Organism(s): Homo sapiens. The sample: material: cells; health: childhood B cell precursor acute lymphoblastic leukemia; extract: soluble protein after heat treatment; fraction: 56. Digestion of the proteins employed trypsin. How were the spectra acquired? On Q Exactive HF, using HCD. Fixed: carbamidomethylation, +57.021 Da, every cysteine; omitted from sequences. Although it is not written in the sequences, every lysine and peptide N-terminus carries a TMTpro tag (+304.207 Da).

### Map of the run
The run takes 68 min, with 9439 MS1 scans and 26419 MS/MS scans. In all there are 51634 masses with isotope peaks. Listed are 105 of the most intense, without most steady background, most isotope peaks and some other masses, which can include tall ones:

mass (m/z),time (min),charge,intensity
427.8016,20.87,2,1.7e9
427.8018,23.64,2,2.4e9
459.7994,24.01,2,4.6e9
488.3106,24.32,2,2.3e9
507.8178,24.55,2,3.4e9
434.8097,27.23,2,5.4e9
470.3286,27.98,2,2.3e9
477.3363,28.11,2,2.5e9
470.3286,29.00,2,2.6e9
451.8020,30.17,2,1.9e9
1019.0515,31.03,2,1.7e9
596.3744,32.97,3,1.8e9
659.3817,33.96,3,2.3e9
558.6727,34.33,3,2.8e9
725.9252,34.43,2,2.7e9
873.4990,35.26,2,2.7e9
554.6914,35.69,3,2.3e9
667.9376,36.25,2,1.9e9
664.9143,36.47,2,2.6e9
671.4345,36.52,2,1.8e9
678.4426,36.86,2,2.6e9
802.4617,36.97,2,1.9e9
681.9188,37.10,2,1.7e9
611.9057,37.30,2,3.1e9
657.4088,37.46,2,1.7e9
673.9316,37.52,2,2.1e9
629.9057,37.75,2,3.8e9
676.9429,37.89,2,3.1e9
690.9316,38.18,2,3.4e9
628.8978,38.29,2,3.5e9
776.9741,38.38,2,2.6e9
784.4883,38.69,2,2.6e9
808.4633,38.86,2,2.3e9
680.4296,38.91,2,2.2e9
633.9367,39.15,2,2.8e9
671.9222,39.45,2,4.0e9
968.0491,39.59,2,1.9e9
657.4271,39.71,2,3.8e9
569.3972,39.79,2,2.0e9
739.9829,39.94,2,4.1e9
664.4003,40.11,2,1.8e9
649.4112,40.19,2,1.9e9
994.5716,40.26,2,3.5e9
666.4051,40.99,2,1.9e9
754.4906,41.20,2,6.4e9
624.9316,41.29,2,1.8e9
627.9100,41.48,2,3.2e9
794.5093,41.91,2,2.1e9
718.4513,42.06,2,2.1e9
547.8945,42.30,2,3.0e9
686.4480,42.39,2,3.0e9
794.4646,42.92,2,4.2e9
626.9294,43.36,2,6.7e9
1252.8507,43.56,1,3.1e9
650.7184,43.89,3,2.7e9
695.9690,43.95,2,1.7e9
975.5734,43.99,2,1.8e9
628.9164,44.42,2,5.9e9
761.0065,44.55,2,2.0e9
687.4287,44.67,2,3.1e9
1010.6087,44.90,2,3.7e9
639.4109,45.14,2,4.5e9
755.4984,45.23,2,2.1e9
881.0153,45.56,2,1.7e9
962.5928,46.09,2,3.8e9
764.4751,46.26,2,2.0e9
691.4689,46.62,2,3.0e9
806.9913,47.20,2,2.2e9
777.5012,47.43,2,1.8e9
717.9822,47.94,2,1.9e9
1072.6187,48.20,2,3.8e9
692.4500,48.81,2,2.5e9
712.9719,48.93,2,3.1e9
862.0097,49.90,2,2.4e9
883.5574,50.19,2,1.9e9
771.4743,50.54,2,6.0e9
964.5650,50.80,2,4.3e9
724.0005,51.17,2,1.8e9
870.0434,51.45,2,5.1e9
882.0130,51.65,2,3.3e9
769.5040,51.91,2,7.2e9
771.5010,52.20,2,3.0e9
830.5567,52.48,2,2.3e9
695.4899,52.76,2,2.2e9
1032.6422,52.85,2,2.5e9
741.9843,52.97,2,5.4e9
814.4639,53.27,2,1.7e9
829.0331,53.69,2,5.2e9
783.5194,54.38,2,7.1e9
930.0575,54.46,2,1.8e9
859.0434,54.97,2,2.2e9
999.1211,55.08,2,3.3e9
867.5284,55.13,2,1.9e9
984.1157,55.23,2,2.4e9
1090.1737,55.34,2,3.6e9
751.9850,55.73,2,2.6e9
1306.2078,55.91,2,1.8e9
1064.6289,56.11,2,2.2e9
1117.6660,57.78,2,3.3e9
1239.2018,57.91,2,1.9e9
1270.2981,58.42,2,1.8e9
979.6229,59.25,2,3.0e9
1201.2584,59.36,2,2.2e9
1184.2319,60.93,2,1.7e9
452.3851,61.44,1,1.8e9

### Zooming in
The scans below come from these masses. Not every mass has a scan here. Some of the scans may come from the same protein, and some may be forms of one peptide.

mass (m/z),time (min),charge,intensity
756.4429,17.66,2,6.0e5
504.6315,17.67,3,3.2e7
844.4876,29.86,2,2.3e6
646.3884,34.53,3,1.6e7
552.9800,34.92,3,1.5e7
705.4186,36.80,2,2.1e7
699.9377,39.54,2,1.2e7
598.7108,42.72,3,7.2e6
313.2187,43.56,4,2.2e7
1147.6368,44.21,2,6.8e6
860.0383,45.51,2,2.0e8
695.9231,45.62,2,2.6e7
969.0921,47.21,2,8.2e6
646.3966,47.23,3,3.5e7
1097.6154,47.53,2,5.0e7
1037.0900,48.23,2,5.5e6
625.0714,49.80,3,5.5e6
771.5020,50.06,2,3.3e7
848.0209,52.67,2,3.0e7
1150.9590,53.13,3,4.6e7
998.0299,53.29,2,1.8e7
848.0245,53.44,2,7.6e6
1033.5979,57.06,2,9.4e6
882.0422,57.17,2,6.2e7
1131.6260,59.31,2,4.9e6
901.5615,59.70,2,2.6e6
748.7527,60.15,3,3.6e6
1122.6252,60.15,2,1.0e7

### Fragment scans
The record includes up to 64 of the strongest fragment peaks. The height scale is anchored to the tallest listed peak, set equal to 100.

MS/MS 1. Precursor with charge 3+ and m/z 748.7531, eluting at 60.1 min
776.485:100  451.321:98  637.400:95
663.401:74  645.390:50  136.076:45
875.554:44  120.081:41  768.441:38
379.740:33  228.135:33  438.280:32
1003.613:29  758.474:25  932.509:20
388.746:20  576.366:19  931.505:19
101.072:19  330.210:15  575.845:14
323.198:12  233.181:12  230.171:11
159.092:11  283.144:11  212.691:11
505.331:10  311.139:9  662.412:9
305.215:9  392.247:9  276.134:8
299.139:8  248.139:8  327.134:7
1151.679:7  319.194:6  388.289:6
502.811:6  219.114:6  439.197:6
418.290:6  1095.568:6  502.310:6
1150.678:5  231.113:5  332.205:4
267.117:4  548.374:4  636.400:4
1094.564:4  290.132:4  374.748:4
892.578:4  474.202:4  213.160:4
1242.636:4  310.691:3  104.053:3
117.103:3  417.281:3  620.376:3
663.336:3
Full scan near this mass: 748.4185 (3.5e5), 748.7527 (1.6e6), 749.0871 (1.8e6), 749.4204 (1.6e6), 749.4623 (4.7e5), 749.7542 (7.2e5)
Peak labels:
101.07  Imm-Q
104.05  Imm-M
120.08  Imm-F
136.08  Imm-Y
159.09  Imm-W
213.16  int IV
228.14  int VQ
248.14  int QF-CO
276.13  int QF
283.14  int FY-CO
299.14  int YY-CO
305.22  intact tag
310.69  y2-NH3++
311.14  int FY
327.13  int YY
392.25  b1
439.20  int QFY
451.32  y1
474.20  int FYY
505.33  b2
548.37  a3
576.37  b3
620.38  y2-NH3
637.40  y2
645.39  b4-H2O
663.40  b4
758.47  b5-H2O
768.44  y3
776.49  b5
875.55  b6
931.51  y4
932.51  y4 isotope
1003.61  b7
1094.56  y5
1150.68  b8
1151.68  b8 isotope
Best match: SLASIVQFYYMWK (confidence 99%)
Protein: Metastasis-associated protein MTA2 (MTA2, O94776)

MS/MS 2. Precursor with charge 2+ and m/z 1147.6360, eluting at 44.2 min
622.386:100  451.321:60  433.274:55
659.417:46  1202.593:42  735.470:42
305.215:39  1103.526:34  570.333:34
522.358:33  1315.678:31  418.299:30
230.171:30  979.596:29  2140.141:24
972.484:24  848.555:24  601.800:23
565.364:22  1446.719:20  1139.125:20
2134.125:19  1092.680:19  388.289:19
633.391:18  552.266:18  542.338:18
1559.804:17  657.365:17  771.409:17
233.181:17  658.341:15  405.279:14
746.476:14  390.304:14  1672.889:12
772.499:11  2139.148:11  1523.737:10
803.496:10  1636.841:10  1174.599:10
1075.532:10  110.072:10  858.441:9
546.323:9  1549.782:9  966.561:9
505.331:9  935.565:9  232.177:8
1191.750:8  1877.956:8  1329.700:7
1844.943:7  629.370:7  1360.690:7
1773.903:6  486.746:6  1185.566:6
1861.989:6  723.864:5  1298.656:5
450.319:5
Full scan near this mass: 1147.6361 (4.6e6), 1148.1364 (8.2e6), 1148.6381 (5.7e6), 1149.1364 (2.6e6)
Peak labels:
110.07  Imm-H
305.22  intact tag
405.28  a1
433.27  b1
451.32  y1
542.34  a2
552.27  b7++
565.36  y2
570.33  b2
601.80  b8++
622.39  y3
629.37  a3
657.37  b3
658.34  b9++
723.86  b10++
735.47  y4
771.41  b4
848.56  y5
858.44  b5
972.48  b6
979.60  y6
1075.53  a7
1092.68  y7
1103.53  b7
1139.13  p-NH3++
1174.60  a8
1185.57  b8-NH3
1191.75  y8
1202.59  b8
1298.66  b9-NH3
1315.68  b9
1446.72  b10
1559.80  b11
1672.89  b12
1861.99  y14
Best match: QHSNSNMVIMLIGNK (confidence 99%)
Protein: Ras-related protein Rab-2A (RAB2A, P61019)

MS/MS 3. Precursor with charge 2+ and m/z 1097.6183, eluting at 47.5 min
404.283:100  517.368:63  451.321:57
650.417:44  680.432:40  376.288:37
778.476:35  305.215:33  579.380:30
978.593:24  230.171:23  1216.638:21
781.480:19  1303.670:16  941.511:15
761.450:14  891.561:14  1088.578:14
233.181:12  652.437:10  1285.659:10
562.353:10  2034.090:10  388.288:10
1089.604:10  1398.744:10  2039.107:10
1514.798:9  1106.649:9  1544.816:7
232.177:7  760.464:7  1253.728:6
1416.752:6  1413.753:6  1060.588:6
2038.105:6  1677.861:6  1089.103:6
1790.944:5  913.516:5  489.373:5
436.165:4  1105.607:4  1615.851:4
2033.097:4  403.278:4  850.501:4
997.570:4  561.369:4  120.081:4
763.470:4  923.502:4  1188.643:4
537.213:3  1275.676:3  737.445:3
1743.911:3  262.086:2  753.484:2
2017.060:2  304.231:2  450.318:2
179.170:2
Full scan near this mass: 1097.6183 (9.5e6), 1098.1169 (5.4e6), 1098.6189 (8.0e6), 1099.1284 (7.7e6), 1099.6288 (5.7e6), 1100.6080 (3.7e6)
Peak labels:
120.08  Imm-F
262.09  int TC
305.22  intact tag
376.29  a1
404.28  b1
436.17  int CFQ
451.32  y1
489.37  a2
517.37  b2
537.21  int TCFQ
561.37  y2-H2O
562.35  y2-NH3
579.38  y2
650.42  y3
652.44  a3
680.43  b3
753.48  a4
760.46  y4-H2O
761.45  y4-NH3
763.47  b4-H2O
778.48  y4
781.48  b4
891.56  y5
913.52  a5
923.50  b5-H2O
941.51  b5
978.59  y6
1060.59  a6
1088.58  b6
1089.10  p-NH3++
1089.60  p-NH3++ isotope
1106.65  y7
1188.64  a7
1216.64  b7
1253.73  y8
1275.68  a8
1285.66  b8-H2O
1303.67  b8
1398.74  b9-H2O
1413.75  y9
1416.75  b9
1514.80  y10
1544.82  b10
1615.85  b11
1677.86  y11
1743.91  b12
1790.94  y12
Best match: VLYTCFQSIQAQK (confidence 99%)
Protein: Lys-63-specific deubiquitinase BRCC36 (BRCC3, P46736)

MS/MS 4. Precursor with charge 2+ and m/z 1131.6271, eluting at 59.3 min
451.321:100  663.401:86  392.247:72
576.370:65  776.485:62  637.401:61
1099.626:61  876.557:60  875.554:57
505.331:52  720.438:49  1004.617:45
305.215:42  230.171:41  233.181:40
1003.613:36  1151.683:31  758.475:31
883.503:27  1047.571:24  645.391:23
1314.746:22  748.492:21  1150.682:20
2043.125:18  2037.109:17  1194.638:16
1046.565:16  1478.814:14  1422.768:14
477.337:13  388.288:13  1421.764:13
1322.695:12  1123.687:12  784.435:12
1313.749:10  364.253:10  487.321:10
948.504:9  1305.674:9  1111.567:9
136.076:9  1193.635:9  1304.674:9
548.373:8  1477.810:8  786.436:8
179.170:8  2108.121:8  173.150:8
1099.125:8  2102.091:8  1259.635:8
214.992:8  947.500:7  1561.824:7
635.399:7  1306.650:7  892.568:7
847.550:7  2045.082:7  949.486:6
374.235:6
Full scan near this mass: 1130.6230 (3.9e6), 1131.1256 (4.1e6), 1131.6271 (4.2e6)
Peak labels:
136.08  Imm-Y
305.22  intact tag
364.25  a1
392.25  b1
451.32  y1
477.34  a2
487.32  b2-H2O
505.33  b2
548.37  a3
576.37  b3
637.40  y2
645.39  b4-H2O
663.40  b4
720.44  y3-CH4SO
748.49  a5
758.48  b5-H2O
776.49  b5
784.44  y3
875.55  b6
876.56  b6 isotope
883.50  y4-CH4SO
947.50  y4
948.50  y4 isotope
1003.61  b7
1004.62  b7 isotope
1046.57  y5-CH4SO
1047.57  y5-CH4SO isotope
1150.68  b8
1151.68  b8 isotope
1193.64  y6-CH4SO
1194.64  y6-CH4SO isotope
1313.75  b9
1314.75  b9 isotope
Best match: SLASIVQFYYM[Oxidation]WK at M+2 (confidence 99%)
Protein: Metastasis-associated protein MTA2 (MTA2, O94776)

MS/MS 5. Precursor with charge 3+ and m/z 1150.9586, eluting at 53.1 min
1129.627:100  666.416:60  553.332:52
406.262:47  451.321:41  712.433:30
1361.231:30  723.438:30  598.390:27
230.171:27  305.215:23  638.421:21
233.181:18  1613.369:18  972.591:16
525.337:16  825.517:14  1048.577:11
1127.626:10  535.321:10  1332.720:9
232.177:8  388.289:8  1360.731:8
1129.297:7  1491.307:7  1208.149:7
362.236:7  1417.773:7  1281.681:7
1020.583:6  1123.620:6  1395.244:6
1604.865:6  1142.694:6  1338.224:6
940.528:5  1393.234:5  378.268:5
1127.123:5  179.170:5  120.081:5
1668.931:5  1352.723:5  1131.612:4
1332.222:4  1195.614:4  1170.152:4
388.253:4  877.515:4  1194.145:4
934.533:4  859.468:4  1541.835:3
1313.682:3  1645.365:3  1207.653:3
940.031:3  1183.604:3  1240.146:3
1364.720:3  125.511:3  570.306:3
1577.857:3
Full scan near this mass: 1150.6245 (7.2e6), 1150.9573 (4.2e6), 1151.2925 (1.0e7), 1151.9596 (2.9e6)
Peak labels: no assignments
Best match: not identified

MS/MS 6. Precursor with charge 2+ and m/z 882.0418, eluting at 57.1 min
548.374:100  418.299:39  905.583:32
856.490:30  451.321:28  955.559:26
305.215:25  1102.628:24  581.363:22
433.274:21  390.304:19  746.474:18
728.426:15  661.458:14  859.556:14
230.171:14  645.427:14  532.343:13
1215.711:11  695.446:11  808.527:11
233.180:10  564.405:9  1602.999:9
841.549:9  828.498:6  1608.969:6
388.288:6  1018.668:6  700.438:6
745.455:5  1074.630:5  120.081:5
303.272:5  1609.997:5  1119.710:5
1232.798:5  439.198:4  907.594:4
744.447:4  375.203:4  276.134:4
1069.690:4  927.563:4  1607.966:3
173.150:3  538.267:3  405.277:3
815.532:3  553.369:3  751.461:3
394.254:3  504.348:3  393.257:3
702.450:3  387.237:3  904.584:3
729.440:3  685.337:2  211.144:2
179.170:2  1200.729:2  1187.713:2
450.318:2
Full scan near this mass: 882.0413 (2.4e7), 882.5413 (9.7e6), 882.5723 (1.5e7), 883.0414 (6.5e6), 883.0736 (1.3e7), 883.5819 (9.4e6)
Peak labels:
120.08  Imm-F
211.14  int LP
276.13  int FQ
305.22  intact tag
375.20  int FQV
390.30  a1
418.30  b1
439.20  int YFQ
451.32  y1
538.27  int YFQV
548.37  y2
553.37  a2
581.36  b2
661.46  y3
700.44  a3
728.43  b3
808.53  y4
828.50  a4
856.49  b4
907.59  y5
927.56  a5
955.56  b5
1074.63  a6
1102.63  b6
1187.71  a7
1215.71  b7
Best match: IYFQVFLPK (confidence 99%)
Protein: AN1-type zinc finger protein 1 (ZFAND1, Q8TCF1)

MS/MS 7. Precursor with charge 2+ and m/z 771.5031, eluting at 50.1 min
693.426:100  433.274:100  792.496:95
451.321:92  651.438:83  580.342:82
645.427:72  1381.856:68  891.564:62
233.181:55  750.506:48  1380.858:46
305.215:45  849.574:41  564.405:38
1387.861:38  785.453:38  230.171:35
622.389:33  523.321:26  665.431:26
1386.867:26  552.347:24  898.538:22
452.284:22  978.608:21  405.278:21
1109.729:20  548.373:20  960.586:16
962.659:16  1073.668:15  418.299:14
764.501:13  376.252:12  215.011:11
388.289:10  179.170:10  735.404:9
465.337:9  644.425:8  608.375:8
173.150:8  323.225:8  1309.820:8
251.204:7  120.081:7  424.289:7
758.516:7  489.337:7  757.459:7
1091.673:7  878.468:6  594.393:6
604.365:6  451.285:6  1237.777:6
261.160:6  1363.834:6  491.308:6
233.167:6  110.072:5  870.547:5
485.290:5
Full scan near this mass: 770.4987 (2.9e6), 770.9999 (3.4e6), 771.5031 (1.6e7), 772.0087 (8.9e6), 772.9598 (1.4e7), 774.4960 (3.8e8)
Peak labels:
120.08  Imm-F
233.17  int FI-CO
261.16  int FI
305.22  intact tag
405.28  a1
433.27  b1
451.32  y1
552.35  a2
564.41  y2
580.34  b2
651.44  y3
665.43  a3
693.43  b3
750.51  y4
764.50  a4
792.50  b4
849.57  y5
891.56  b5
960.59  b6-H2O
962.66  y6
1073.67  b7-H2O
1091.67  b7
1109.73  y7
Best match: QFIVVSLK (confidence 99%)
Protein: Structural maintenance of chromosomes protein 2 (SMC2, O95347)

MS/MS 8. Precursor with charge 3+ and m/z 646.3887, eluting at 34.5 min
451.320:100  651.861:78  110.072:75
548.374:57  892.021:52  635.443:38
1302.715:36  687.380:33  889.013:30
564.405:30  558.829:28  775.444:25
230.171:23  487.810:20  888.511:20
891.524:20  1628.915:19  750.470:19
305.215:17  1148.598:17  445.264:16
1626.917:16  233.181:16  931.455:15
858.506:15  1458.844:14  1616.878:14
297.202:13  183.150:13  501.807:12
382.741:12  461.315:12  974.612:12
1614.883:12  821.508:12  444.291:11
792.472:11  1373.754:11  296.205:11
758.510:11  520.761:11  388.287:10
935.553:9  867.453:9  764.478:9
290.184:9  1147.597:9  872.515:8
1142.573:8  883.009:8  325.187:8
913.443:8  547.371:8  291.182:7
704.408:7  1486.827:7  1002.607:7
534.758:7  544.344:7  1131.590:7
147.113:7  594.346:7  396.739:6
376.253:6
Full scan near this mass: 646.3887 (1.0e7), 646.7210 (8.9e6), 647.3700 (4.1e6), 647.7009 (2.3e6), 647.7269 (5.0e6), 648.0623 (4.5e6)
Peak labels:
305.22  intact tag
325.19  int PIN
396.74  b4++
445.26  b5++
451.32  y1
461.32  b1
501.81  b6++
558.83  b7++
564.41  y2
594.35  b8++
635.44  y3
651.86  b9++
687.38  b10++
704.41  b3-NH3
750.47  y4
764.48  a4
775.44  b4-NH3
792.47  b4
821.51  y5
935.55  y6
974.61  a6
1002.61  b6
1302.72  b9
1373.75  b10
1458.84  a11
1486.83  b11
Best match: RPYAPINAN[Deamidated]AIK (confidence 99%)
Protein: Metastasis-associated protein MTA2 (MTA2, O94776)

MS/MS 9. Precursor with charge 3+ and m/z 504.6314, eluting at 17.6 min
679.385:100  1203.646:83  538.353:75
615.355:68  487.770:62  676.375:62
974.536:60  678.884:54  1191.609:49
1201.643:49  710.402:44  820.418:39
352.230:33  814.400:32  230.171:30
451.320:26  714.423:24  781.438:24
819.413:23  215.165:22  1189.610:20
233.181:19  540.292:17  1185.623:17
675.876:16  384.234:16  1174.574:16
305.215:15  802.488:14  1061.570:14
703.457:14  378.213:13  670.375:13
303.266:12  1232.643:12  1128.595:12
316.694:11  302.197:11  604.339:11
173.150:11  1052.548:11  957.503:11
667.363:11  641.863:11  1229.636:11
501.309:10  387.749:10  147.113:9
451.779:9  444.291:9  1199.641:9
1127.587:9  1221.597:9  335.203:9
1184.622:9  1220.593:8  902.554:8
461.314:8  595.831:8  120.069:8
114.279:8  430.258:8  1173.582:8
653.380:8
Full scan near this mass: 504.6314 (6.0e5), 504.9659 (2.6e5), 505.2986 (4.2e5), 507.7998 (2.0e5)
Peak labels:
305.22  intact tag
316.69  b3++
430.26  b6++
451.32  y1
461.31  b1
487.77  b7++
501.31  b2-NH3
538.35  y2
615.36  b3-NH3
653.38  y3
710.40  y4
714.42  b4-NH3
781.44  y5
802.49  b5
957.50  b7-NH3
974.54  b7
1061.57  b8
Best match: RGNVAGDSK (confidence 99%)
Protein: Elongation factor 1-alpha 1 (EEF1A1, P68104) (or a close relative)

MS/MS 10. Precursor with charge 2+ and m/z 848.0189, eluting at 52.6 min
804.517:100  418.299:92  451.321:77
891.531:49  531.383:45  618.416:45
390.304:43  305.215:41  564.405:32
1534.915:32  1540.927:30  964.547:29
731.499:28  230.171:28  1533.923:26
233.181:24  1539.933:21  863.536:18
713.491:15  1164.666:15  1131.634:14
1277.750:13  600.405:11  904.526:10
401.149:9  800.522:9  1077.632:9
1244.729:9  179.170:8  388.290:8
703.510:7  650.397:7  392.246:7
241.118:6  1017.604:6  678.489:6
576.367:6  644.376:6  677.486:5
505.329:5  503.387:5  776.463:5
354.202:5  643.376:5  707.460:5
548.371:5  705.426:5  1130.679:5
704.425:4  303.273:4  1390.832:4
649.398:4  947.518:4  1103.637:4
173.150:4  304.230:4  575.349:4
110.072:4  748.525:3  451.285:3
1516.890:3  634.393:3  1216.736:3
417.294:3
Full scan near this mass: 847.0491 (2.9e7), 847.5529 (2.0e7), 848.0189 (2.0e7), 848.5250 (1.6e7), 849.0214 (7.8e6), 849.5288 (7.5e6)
Peak labels:
241.12  int PE[Methyl]
305.22  intact tag
354.20  int PE[Methyl]I
390.30  a1
401.15  int CPE[Methyl]
418.30  b1
451.32  y1
503.39  a2
531.38  b2
564.41  y2
600.41  b3-H2O
618.42  b3
707.46  y3
713.49  b4-H2O
731.50  b4
804.52  y4
863.54  a5
891.53  b5
947.52  y5-NH3
964.55  y5
1077.63  y6
1131.63  b7
1164.67  y7
1216.74  a8
1244.73  b8
1277.75  y8
Best match: ILSLCPE[Methyl]IK (confidence 90%)
Protein: Pyridoxal phosphate homeostasis protein (PLPBP, O94903)

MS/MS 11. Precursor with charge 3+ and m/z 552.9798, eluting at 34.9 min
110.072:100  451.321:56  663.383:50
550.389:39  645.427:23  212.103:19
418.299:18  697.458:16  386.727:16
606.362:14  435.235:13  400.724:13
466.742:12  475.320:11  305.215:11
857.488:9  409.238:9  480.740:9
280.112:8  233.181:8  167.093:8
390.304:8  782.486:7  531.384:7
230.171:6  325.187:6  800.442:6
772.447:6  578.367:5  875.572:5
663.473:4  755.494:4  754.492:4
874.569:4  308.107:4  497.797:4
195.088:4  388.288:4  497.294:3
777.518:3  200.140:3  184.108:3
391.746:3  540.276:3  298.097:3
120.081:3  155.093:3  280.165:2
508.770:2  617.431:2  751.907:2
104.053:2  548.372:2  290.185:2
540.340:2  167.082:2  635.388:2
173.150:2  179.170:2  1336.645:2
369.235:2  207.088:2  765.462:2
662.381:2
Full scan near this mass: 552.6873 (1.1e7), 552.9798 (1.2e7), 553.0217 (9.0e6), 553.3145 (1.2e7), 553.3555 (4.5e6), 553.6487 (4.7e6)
Peak labels:
104.05  Imm-M
110.07  Imm-H
120.08  Imm-F
167.09  int GH-CO
195.09  int GH
280.11  int CF-CO
298.10  int HC
305.22  intact tag
308.11  int CF
390.30  a1
400.72  b5++
418.30  b1
451.32  y1
475.32  b2
480.74  b6++
550.39  y2
578.37  a3
606.36  b3
635.39  a4
663.38  b4
697.46  y3
772.45  a5
800.44  b5
857.49  y4
Best match: LGMGHCFVK (confidence 99%)
Protein: RNA polymerase-associated protein CTR9 homolog (CTR9, Q6PD62)

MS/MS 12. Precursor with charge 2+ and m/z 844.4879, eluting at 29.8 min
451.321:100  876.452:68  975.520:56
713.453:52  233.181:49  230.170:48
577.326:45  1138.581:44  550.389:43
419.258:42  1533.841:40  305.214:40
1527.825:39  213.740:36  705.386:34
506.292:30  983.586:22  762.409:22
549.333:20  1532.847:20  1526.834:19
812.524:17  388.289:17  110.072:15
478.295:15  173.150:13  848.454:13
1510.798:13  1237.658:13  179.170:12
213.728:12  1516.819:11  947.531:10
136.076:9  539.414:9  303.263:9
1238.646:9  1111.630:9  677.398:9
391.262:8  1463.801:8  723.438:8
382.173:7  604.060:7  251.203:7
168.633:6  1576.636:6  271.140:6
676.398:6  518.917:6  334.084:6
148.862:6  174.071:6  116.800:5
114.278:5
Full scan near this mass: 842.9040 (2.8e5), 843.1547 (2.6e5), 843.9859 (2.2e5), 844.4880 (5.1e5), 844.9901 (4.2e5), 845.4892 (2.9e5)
Peak labels:
136.08  Imm-Y
271.14  int GNV
305.21  intact tag
391.26  a1
419.26  b1
451.32  y1
478.30  a2
506.29  b2
549.33  a3
550.39  y2
577.33  b3
705.39  b4
713.45  y3
762.41  b5
812.52  y4
848.45  a6
876.45  b6
947.53  a7
975.52  b7
983.59  y6
1138.58  b8
1237.66  b9
Best match: NSAQGNVYVK (confidence 99%)
Protein: RNA-binding protein 39 (RBM39, Q14498)

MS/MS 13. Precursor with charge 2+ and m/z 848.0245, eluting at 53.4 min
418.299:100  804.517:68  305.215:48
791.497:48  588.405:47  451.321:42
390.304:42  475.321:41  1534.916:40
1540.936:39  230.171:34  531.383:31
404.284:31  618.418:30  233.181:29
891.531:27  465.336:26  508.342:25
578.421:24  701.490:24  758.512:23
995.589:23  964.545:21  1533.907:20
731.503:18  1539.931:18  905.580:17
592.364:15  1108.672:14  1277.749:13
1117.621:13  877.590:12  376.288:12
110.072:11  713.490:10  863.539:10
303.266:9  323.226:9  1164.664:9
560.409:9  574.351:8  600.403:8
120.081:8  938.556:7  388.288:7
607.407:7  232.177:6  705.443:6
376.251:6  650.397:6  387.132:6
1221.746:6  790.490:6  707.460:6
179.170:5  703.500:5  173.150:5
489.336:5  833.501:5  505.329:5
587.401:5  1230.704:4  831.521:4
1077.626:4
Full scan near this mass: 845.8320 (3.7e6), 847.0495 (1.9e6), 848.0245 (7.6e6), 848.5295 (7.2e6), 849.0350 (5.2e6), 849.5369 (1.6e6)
Peak labels: no assignments
Best match: no confident match

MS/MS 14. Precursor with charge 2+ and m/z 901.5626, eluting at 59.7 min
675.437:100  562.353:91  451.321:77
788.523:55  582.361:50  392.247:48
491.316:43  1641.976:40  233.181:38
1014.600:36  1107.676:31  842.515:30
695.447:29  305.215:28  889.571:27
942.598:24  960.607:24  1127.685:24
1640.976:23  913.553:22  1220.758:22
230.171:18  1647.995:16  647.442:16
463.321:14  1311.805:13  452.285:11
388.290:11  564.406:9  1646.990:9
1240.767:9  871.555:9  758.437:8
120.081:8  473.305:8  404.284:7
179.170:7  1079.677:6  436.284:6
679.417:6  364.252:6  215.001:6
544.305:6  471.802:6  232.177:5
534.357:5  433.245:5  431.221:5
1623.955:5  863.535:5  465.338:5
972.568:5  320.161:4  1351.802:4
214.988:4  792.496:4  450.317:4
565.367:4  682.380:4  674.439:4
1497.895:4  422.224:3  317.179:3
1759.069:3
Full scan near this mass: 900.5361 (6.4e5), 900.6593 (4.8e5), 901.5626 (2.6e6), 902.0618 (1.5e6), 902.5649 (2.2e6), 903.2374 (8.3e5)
Peak labels:
120.08  Imm-F
305.22  intact tag
320.16  int TAF
364.25  a1
392.25  b1
433.25  int ITAF
451.32  y1
463.32  a2
473.31  b2-H2O
491.32  b2
534.36  a3
562.35  b3
582.36  y2
647.44  a4
675.44  b4
695.45  y3
788.52  b5
842.52  y4
871.56  b6-H2O
889.57  b6
913.55  y5
942.60  b7-H2O
960.61  b7
1014.60  y6
1079.68  a8
1107.68  b8
1127.69  y7
1220.76  b9
1240.77  y8
1311.81  y9
1351.80  b10
Best match: SVAIITAFLMK (confidence 99%)
Protein: Dual specificity protein phosphatase 12 (DUSP12, Q9UNI6)

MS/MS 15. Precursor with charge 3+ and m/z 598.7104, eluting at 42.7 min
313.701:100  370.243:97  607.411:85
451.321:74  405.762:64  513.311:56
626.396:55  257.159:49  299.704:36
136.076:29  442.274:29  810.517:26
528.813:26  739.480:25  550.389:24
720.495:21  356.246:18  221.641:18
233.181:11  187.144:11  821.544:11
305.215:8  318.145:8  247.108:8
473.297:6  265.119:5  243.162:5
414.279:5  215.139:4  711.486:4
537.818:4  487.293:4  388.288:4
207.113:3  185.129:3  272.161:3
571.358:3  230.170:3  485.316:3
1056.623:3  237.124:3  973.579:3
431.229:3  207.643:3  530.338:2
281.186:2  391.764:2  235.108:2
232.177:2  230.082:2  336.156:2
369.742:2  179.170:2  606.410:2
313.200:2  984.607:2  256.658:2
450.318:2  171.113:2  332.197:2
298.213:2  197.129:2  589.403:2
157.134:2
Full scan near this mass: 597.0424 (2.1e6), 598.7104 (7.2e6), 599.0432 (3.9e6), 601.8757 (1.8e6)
Peak labels:
136.08  Imm-Y
157.13  int AL-CO
171.11  int LG
185.13  int AL
187.14  int TL-CO
197.13  int TL-H2O
207.11  int AY-CO
215.14  int TL
221.64  b1++
235.11  int AY
237.12  int YT-CO
247.11  int YT-H2O
257.16  b2++
265.12  int YT
272.16  int TLG
298.21  int ALL
305.22  intact tag
313.70  b3++
318.15  int AYT-H2O
336.16  int AYT
370.24  b4++
405.76  b5++
414.28  a1
442.27  b1
451.32  y1
485.32  a2
487.29  b6++
513.31  b2
528.81  b7-H2O++
537.82  b7++
550.39  y2
589.40  y3-H2O
607.41  y3
626.40  b3
711.49  a4
720.50  y4
739.48  b4
810.52  b5
821.54  y5
973.58  b6
984.61  y6
1056.62  b7-H2O
Best match: HALLAYTLGVK (confidence 99%)
Protein: Elongation factor 1-alpha 1 (EEF1A1, P68104) (or a close relative)

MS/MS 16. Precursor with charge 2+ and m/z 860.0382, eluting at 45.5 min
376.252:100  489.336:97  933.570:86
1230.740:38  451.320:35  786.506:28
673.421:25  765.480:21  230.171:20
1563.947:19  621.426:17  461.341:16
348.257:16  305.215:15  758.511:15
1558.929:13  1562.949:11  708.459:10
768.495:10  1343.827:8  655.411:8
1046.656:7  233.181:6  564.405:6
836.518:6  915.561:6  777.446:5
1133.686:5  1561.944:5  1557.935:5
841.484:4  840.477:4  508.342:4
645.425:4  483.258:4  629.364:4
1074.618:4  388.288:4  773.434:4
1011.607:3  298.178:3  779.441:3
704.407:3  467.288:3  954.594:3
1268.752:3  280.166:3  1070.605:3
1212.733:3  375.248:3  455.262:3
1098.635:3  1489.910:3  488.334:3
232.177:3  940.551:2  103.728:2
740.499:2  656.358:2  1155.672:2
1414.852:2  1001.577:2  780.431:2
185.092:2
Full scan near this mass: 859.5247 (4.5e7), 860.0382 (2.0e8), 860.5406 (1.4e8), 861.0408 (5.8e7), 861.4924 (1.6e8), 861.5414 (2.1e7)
Peak labels:
185.09  int PS
280.17  int LPS-H2O
298.18  int LPS
305.22  intact tag
348.26  a1
376.25  b1
451.32  y1
461.34  a2
467.29  y7++
483.26  int PAGSGL
489.34  b2
564.41  y2
621.43  y3
645.43  a4
655.41  b4-H2O
673.42  b4
708.46  y4
758.51  a5
765.48  y5
768.50  b5-H2O
786.51  b5
836.52  y6
915.56  y7-H2O
933.57  y7
954.59  b7
1046.66  y8
1133.69  y9
1155.67  b10
1212.73  y10-H2O
1230.74  y10
1268.75  b11
1343.83  y11
Best match: ALPSLPAGSGLK (confidence 99%)
Protein: Craniofacial development protein 1 (CFDP1, Q9UEE9)

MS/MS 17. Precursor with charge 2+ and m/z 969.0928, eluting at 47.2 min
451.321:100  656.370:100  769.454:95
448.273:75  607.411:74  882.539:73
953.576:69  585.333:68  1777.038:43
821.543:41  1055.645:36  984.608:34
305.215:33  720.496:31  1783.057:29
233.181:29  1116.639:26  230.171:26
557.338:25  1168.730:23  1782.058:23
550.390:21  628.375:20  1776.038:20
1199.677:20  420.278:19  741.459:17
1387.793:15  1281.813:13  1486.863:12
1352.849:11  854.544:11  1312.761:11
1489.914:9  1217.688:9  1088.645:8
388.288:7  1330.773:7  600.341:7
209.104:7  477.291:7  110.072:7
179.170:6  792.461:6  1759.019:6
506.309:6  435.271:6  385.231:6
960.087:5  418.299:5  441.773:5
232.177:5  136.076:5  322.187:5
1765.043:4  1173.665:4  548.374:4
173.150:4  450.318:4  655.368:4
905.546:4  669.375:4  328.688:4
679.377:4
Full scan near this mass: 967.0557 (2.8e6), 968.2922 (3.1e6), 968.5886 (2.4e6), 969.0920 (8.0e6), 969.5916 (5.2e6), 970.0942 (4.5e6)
Relative to scan 15, the neutral mass is about 143.06 Da heavier. The peaks in common include scan 15's y1, y2, y3, y4, y5 and y6. Moved by the same mass: that scan's b1 to 585.33 (b2 here), b2 to 656.37 (b3 here), b3 to 769.45 (b4 here), b4 to 882.54 (b5 here), b5 to 953.58 (b6 here).
Peak labels:
110.07  Imm-H
136.08  Imm-Y
209.10  int HA
305.22  intact tag
322.19  int HAL
420.28  a1
435.27  int HALL
448.27  b1
451.32  y1
477.29  b6++
550.39  y2
557.34  a2
585.33  b2
600.34  b8-H2O++
607.41  y3
628.38  a3
656.37  b3
720.50  y4
741.46  a4
769.45  b4
821.54  y5
854.54  a5
882.54  b5
953.58  b6
960.09  p-H2O++
984.61  y6
1055.65  y7
1088.65  a7
1116.64  b7
1168.73  y8
1199.68  b8-H2O
1217.69  b8
1281.81  y9
1312.76  b9-H2O
1330.77  b9
1352.85  y10
1387.79  b10
1486.86  b11
1489.91  y11
Best match: E[Methyl]HALLAYTLGVK (confidence 90%)
Protein: Elongation factor 1-alpha 1 (EEF1A1, P68104) (or a close relative)

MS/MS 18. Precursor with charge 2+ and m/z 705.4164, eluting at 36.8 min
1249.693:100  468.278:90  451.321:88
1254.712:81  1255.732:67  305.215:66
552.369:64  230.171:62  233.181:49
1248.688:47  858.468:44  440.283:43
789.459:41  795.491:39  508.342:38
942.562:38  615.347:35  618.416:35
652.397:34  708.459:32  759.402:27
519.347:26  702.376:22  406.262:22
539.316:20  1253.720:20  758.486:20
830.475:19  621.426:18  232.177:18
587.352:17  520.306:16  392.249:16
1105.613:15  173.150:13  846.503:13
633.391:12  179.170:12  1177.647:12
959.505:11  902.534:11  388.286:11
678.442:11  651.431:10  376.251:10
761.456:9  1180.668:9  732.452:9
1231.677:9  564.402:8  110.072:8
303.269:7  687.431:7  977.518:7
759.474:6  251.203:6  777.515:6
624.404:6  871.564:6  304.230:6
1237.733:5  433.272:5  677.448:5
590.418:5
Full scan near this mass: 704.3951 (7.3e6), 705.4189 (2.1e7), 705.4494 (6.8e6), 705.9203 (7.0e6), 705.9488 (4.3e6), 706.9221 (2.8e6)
Peak labels:
305.22  intact tag
440.28  a1
451.32  y1
468.28  b1
552.37  y2
587.35  a2
615.35  b2
651.43  y3
702.38  b3
708.46  y4
759.40  b4
795.49  y5
830.48  a5
858.47  b5
942.56  y6
Best match: YFSGVTK (confidence 99%)
Protein: tRNA (guanine(10)-N(2))-methyltransferase TRMT11 (TRMT11, Q7Z4G4)

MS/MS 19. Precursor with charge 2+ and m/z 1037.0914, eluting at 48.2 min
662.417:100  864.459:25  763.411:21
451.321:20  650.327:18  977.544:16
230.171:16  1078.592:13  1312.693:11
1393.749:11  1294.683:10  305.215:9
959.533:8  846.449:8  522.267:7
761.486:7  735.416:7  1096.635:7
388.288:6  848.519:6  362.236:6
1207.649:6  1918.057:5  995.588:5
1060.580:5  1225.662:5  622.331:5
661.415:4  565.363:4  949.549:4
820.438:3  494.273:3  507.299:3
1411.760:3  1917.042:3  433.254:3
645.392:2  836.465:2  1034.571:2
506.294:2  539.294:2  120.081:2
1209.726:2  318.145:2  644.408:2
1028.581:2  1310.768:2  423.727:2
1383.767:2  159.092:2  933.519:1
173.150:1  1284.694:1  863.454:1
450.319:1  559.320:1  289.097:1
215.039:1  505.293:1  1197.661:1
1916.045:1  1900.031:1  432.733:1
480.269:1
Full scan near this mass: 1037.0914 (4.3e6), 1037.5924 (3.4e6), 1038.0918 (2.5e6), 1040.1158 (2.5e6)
Peak labels:
120.08  Imm-F
289.10  int CQ
305.22  intact tag
362.24  b1
451.32  y1
494.27  a2
522.27  b2
565.36  y2
622.33  a3
644.41  y3-H2O
645.39  y3-NH3
650.33  b3
662.42  y3
735.42  a4
761.49  y4
763.41  b4
836.47  a5
846.45  b5-H2O
848.52  y5
864.46  b5
949.55  a6
959.53  b6-H2O
977.54  b6
995.59  y6
1028.58  p-NH3++
1060.58  b7-H2O
1078.59  b7
1096.64  y7
1197.66  a8
1207.65  b8-H2O
1209.73  y8
1225.66  b8
1284.69  a9
1294.68  b9-H2O
1310.77  y9
1312.69  b9
1383.77  a10
1393.75  b10-H2O
1411.76  b10
Best match: GCQLTITFSVPNK (confidence 99%)
Protein: Kynureninase (KYNU, Q16719)

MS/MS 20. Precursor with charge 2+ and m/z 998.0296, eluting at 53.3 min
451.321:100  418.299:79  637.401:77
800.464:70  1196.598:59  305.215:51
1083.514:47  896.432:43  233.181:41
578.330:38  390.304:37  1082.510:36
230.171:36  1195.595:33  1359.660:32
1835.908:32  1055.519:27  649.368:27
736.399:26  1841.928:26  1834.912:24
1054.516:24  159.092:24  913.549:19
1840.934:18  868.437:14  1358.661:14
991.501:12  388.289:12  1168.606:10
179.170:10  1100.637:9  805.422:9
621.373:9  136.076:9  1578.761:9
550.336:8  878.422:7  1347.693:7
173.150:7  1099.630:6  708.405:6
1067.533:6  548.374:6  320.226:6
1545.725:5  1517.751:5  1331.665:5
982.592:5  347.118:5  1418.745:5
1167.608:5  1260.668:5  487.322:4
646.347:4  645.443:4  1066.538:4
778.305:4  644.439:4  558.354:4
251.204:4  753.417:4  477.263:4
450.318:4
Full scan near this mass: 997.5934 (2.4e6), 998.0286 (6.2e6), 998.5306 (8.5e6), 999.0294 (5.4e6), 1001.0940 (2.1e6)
Peak labels:
136.08  Imm-Y
159.09  Imm-W
305.22  intact tag
347.12  int CW
390.30  a1
418.30  b1
451.32  y1
550.34  a2
578.33  b2
621.37  a3
637.40  y2
649.37  b3
708.41  a4
736.40  b4
800.46  y3
868.44  a5
878.42  b5-H2O
896.43  b5
913.55  y4
1054.52  a6
1055.52  a6 isotope
1082.51  b6
1083.51  b6 isotope
1099.63  y5
1167.61  a7
1195.60  b7
1358.66  b8
Best match: LCASCWIYWK (confidence 99%)
Protein: Metastasis-associated protein MTA2 (MTA2, O94776)

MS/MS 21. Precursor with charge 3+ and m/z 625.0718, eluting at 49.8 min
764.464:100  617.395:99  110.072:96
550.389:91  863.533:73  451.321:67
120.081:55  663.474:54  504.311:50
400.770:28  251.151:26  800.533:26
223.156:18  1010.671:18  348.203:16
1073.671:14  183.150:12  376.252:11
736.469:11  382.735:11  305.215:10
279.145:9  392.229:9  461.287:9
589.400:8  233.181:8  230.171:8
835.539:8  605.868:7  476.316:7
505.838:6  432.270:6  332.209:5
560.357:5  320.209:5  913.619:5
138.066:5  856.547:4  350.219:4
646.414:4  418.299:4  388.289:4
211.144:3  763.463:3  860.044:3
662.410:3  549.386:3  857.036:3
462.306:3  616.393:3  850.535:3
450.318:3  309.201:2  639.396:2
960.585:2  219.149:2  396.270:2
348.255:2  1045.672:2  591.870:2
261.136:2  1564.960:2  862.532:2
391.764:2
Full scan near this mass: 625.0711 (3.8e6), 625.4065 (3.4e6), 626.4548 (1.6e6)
Peak labels:
110.07  Imm-H
120.08  Imm-F
183.15  int PI-CO
211.14  int PI
223.16  int IH-CO
251.15  int IH
305.22  intact tag
348.20  int PIH
348.26  a1
350.22  int HLV
376.25  b1
400.77  y4++
451.32  y1
461.29  int PIHL
476.32  a3
504.31  b3
505.84  y6++
550.39  y2
560.36  int PIHLV
589.40  a4
605.87  b9++
617.40  b4
662.41  b10++
663.47  y3
736.47  a5
764.46  b5
800.53  y4
835.54  a6
863.53  b6
913.62  y5
960.59  b7
1010.67  y6
1045.67  a8
1073.67  b8
Best match: AGAIFVPIHLVK (confidence 99%)
Protein: Uncharacterized protein C15orf39 (C15orf39, Q6ZRI6)

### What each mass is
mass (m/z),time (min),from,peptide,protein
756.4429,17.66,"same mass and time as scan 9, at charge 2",RGNVAGDSK,EEF1A1 (or a close relative)
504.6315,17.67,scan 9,RGNVAGDSK,EEF1A1 (or a close relative)
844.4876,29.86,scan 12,NSAQGNVYVK,RBM39
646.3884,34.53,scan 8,RPYAPINAN[Deamidated]AIK,MTA2
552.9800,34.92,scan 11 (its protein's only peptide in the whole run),LGMGHCFVK,CTR9 (rests on one peptide)
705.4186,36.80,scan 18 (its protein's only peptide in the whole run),YFSGVTK,TRMT11 (rests on one peptide)
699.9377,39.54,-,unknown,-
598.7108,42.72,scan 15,HALLAYTLGVK,EEF1A1 (or a close relative)
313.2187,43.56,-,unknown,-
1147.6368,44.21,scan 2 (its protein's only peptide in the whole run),QHSNSNMVIMLIGNK,RAB2A (rests on one peptide)
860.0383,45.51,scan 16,ALPSLPAGSGLK,CFDP1
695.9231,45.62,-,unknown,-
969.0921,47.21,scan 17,E[Methyl]HALLAYTLGVK,EEF1A1 (or a close relative)
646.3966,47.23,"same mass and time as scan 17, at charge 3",E[Methyl]HALLAYTLGVK,EEF1A1 (or a close relative)
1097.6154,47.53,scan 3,VLYTCFQSIQAQK,BRCC3
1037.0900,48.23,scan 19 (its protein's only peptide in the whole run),GCQLTITFSVPNK,KYNU (rests on one peptide)
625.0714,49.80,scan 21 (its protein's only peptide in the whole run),AGAIFVPIHLVK,C15orf39 (rests on one peptide)
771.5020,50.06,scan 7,QFIVVSLK,SMC2
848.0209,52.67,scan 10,ILSLCPE[Methyl]IK,PLPBP
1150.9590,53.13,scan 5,unknown,-
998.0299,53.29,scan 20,LCASCWIYWK,MTA2
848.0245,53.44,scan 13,unknown,-
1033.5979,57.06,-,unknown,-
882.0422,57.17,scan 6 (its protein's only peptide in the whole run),IYFQVFLPK,ZFAND1 (rests on one peptide)
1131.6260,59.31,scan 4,SLASIVQFYYM[Oxidation]WK at M+2,MTA2
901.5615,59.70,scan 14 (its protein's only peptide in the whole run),SVAIITAFLMK,DUSP12 (rests on one peptide)
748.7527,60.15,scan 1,SLASIVQFYYMWK,MTA2
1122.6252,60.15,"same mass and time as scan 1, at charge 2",SLASIVQFYYMWK,MTA2

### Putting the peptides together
- Scans 1, 4, 8 and 20: 3 peptides of Metastasis-associated protein MTA2 (MTA2, O94776). These scans cover residues 299-311, 390-399 and 481-492 of its 668 residues.
- Scans 9, 15 and 17: 3 peptides of Elongation factor 1-alpha 1 (EEF1A1, P68104). These scans cover residues 135-146 and 322-330 of its 462 residues. Each could also come from a close relative.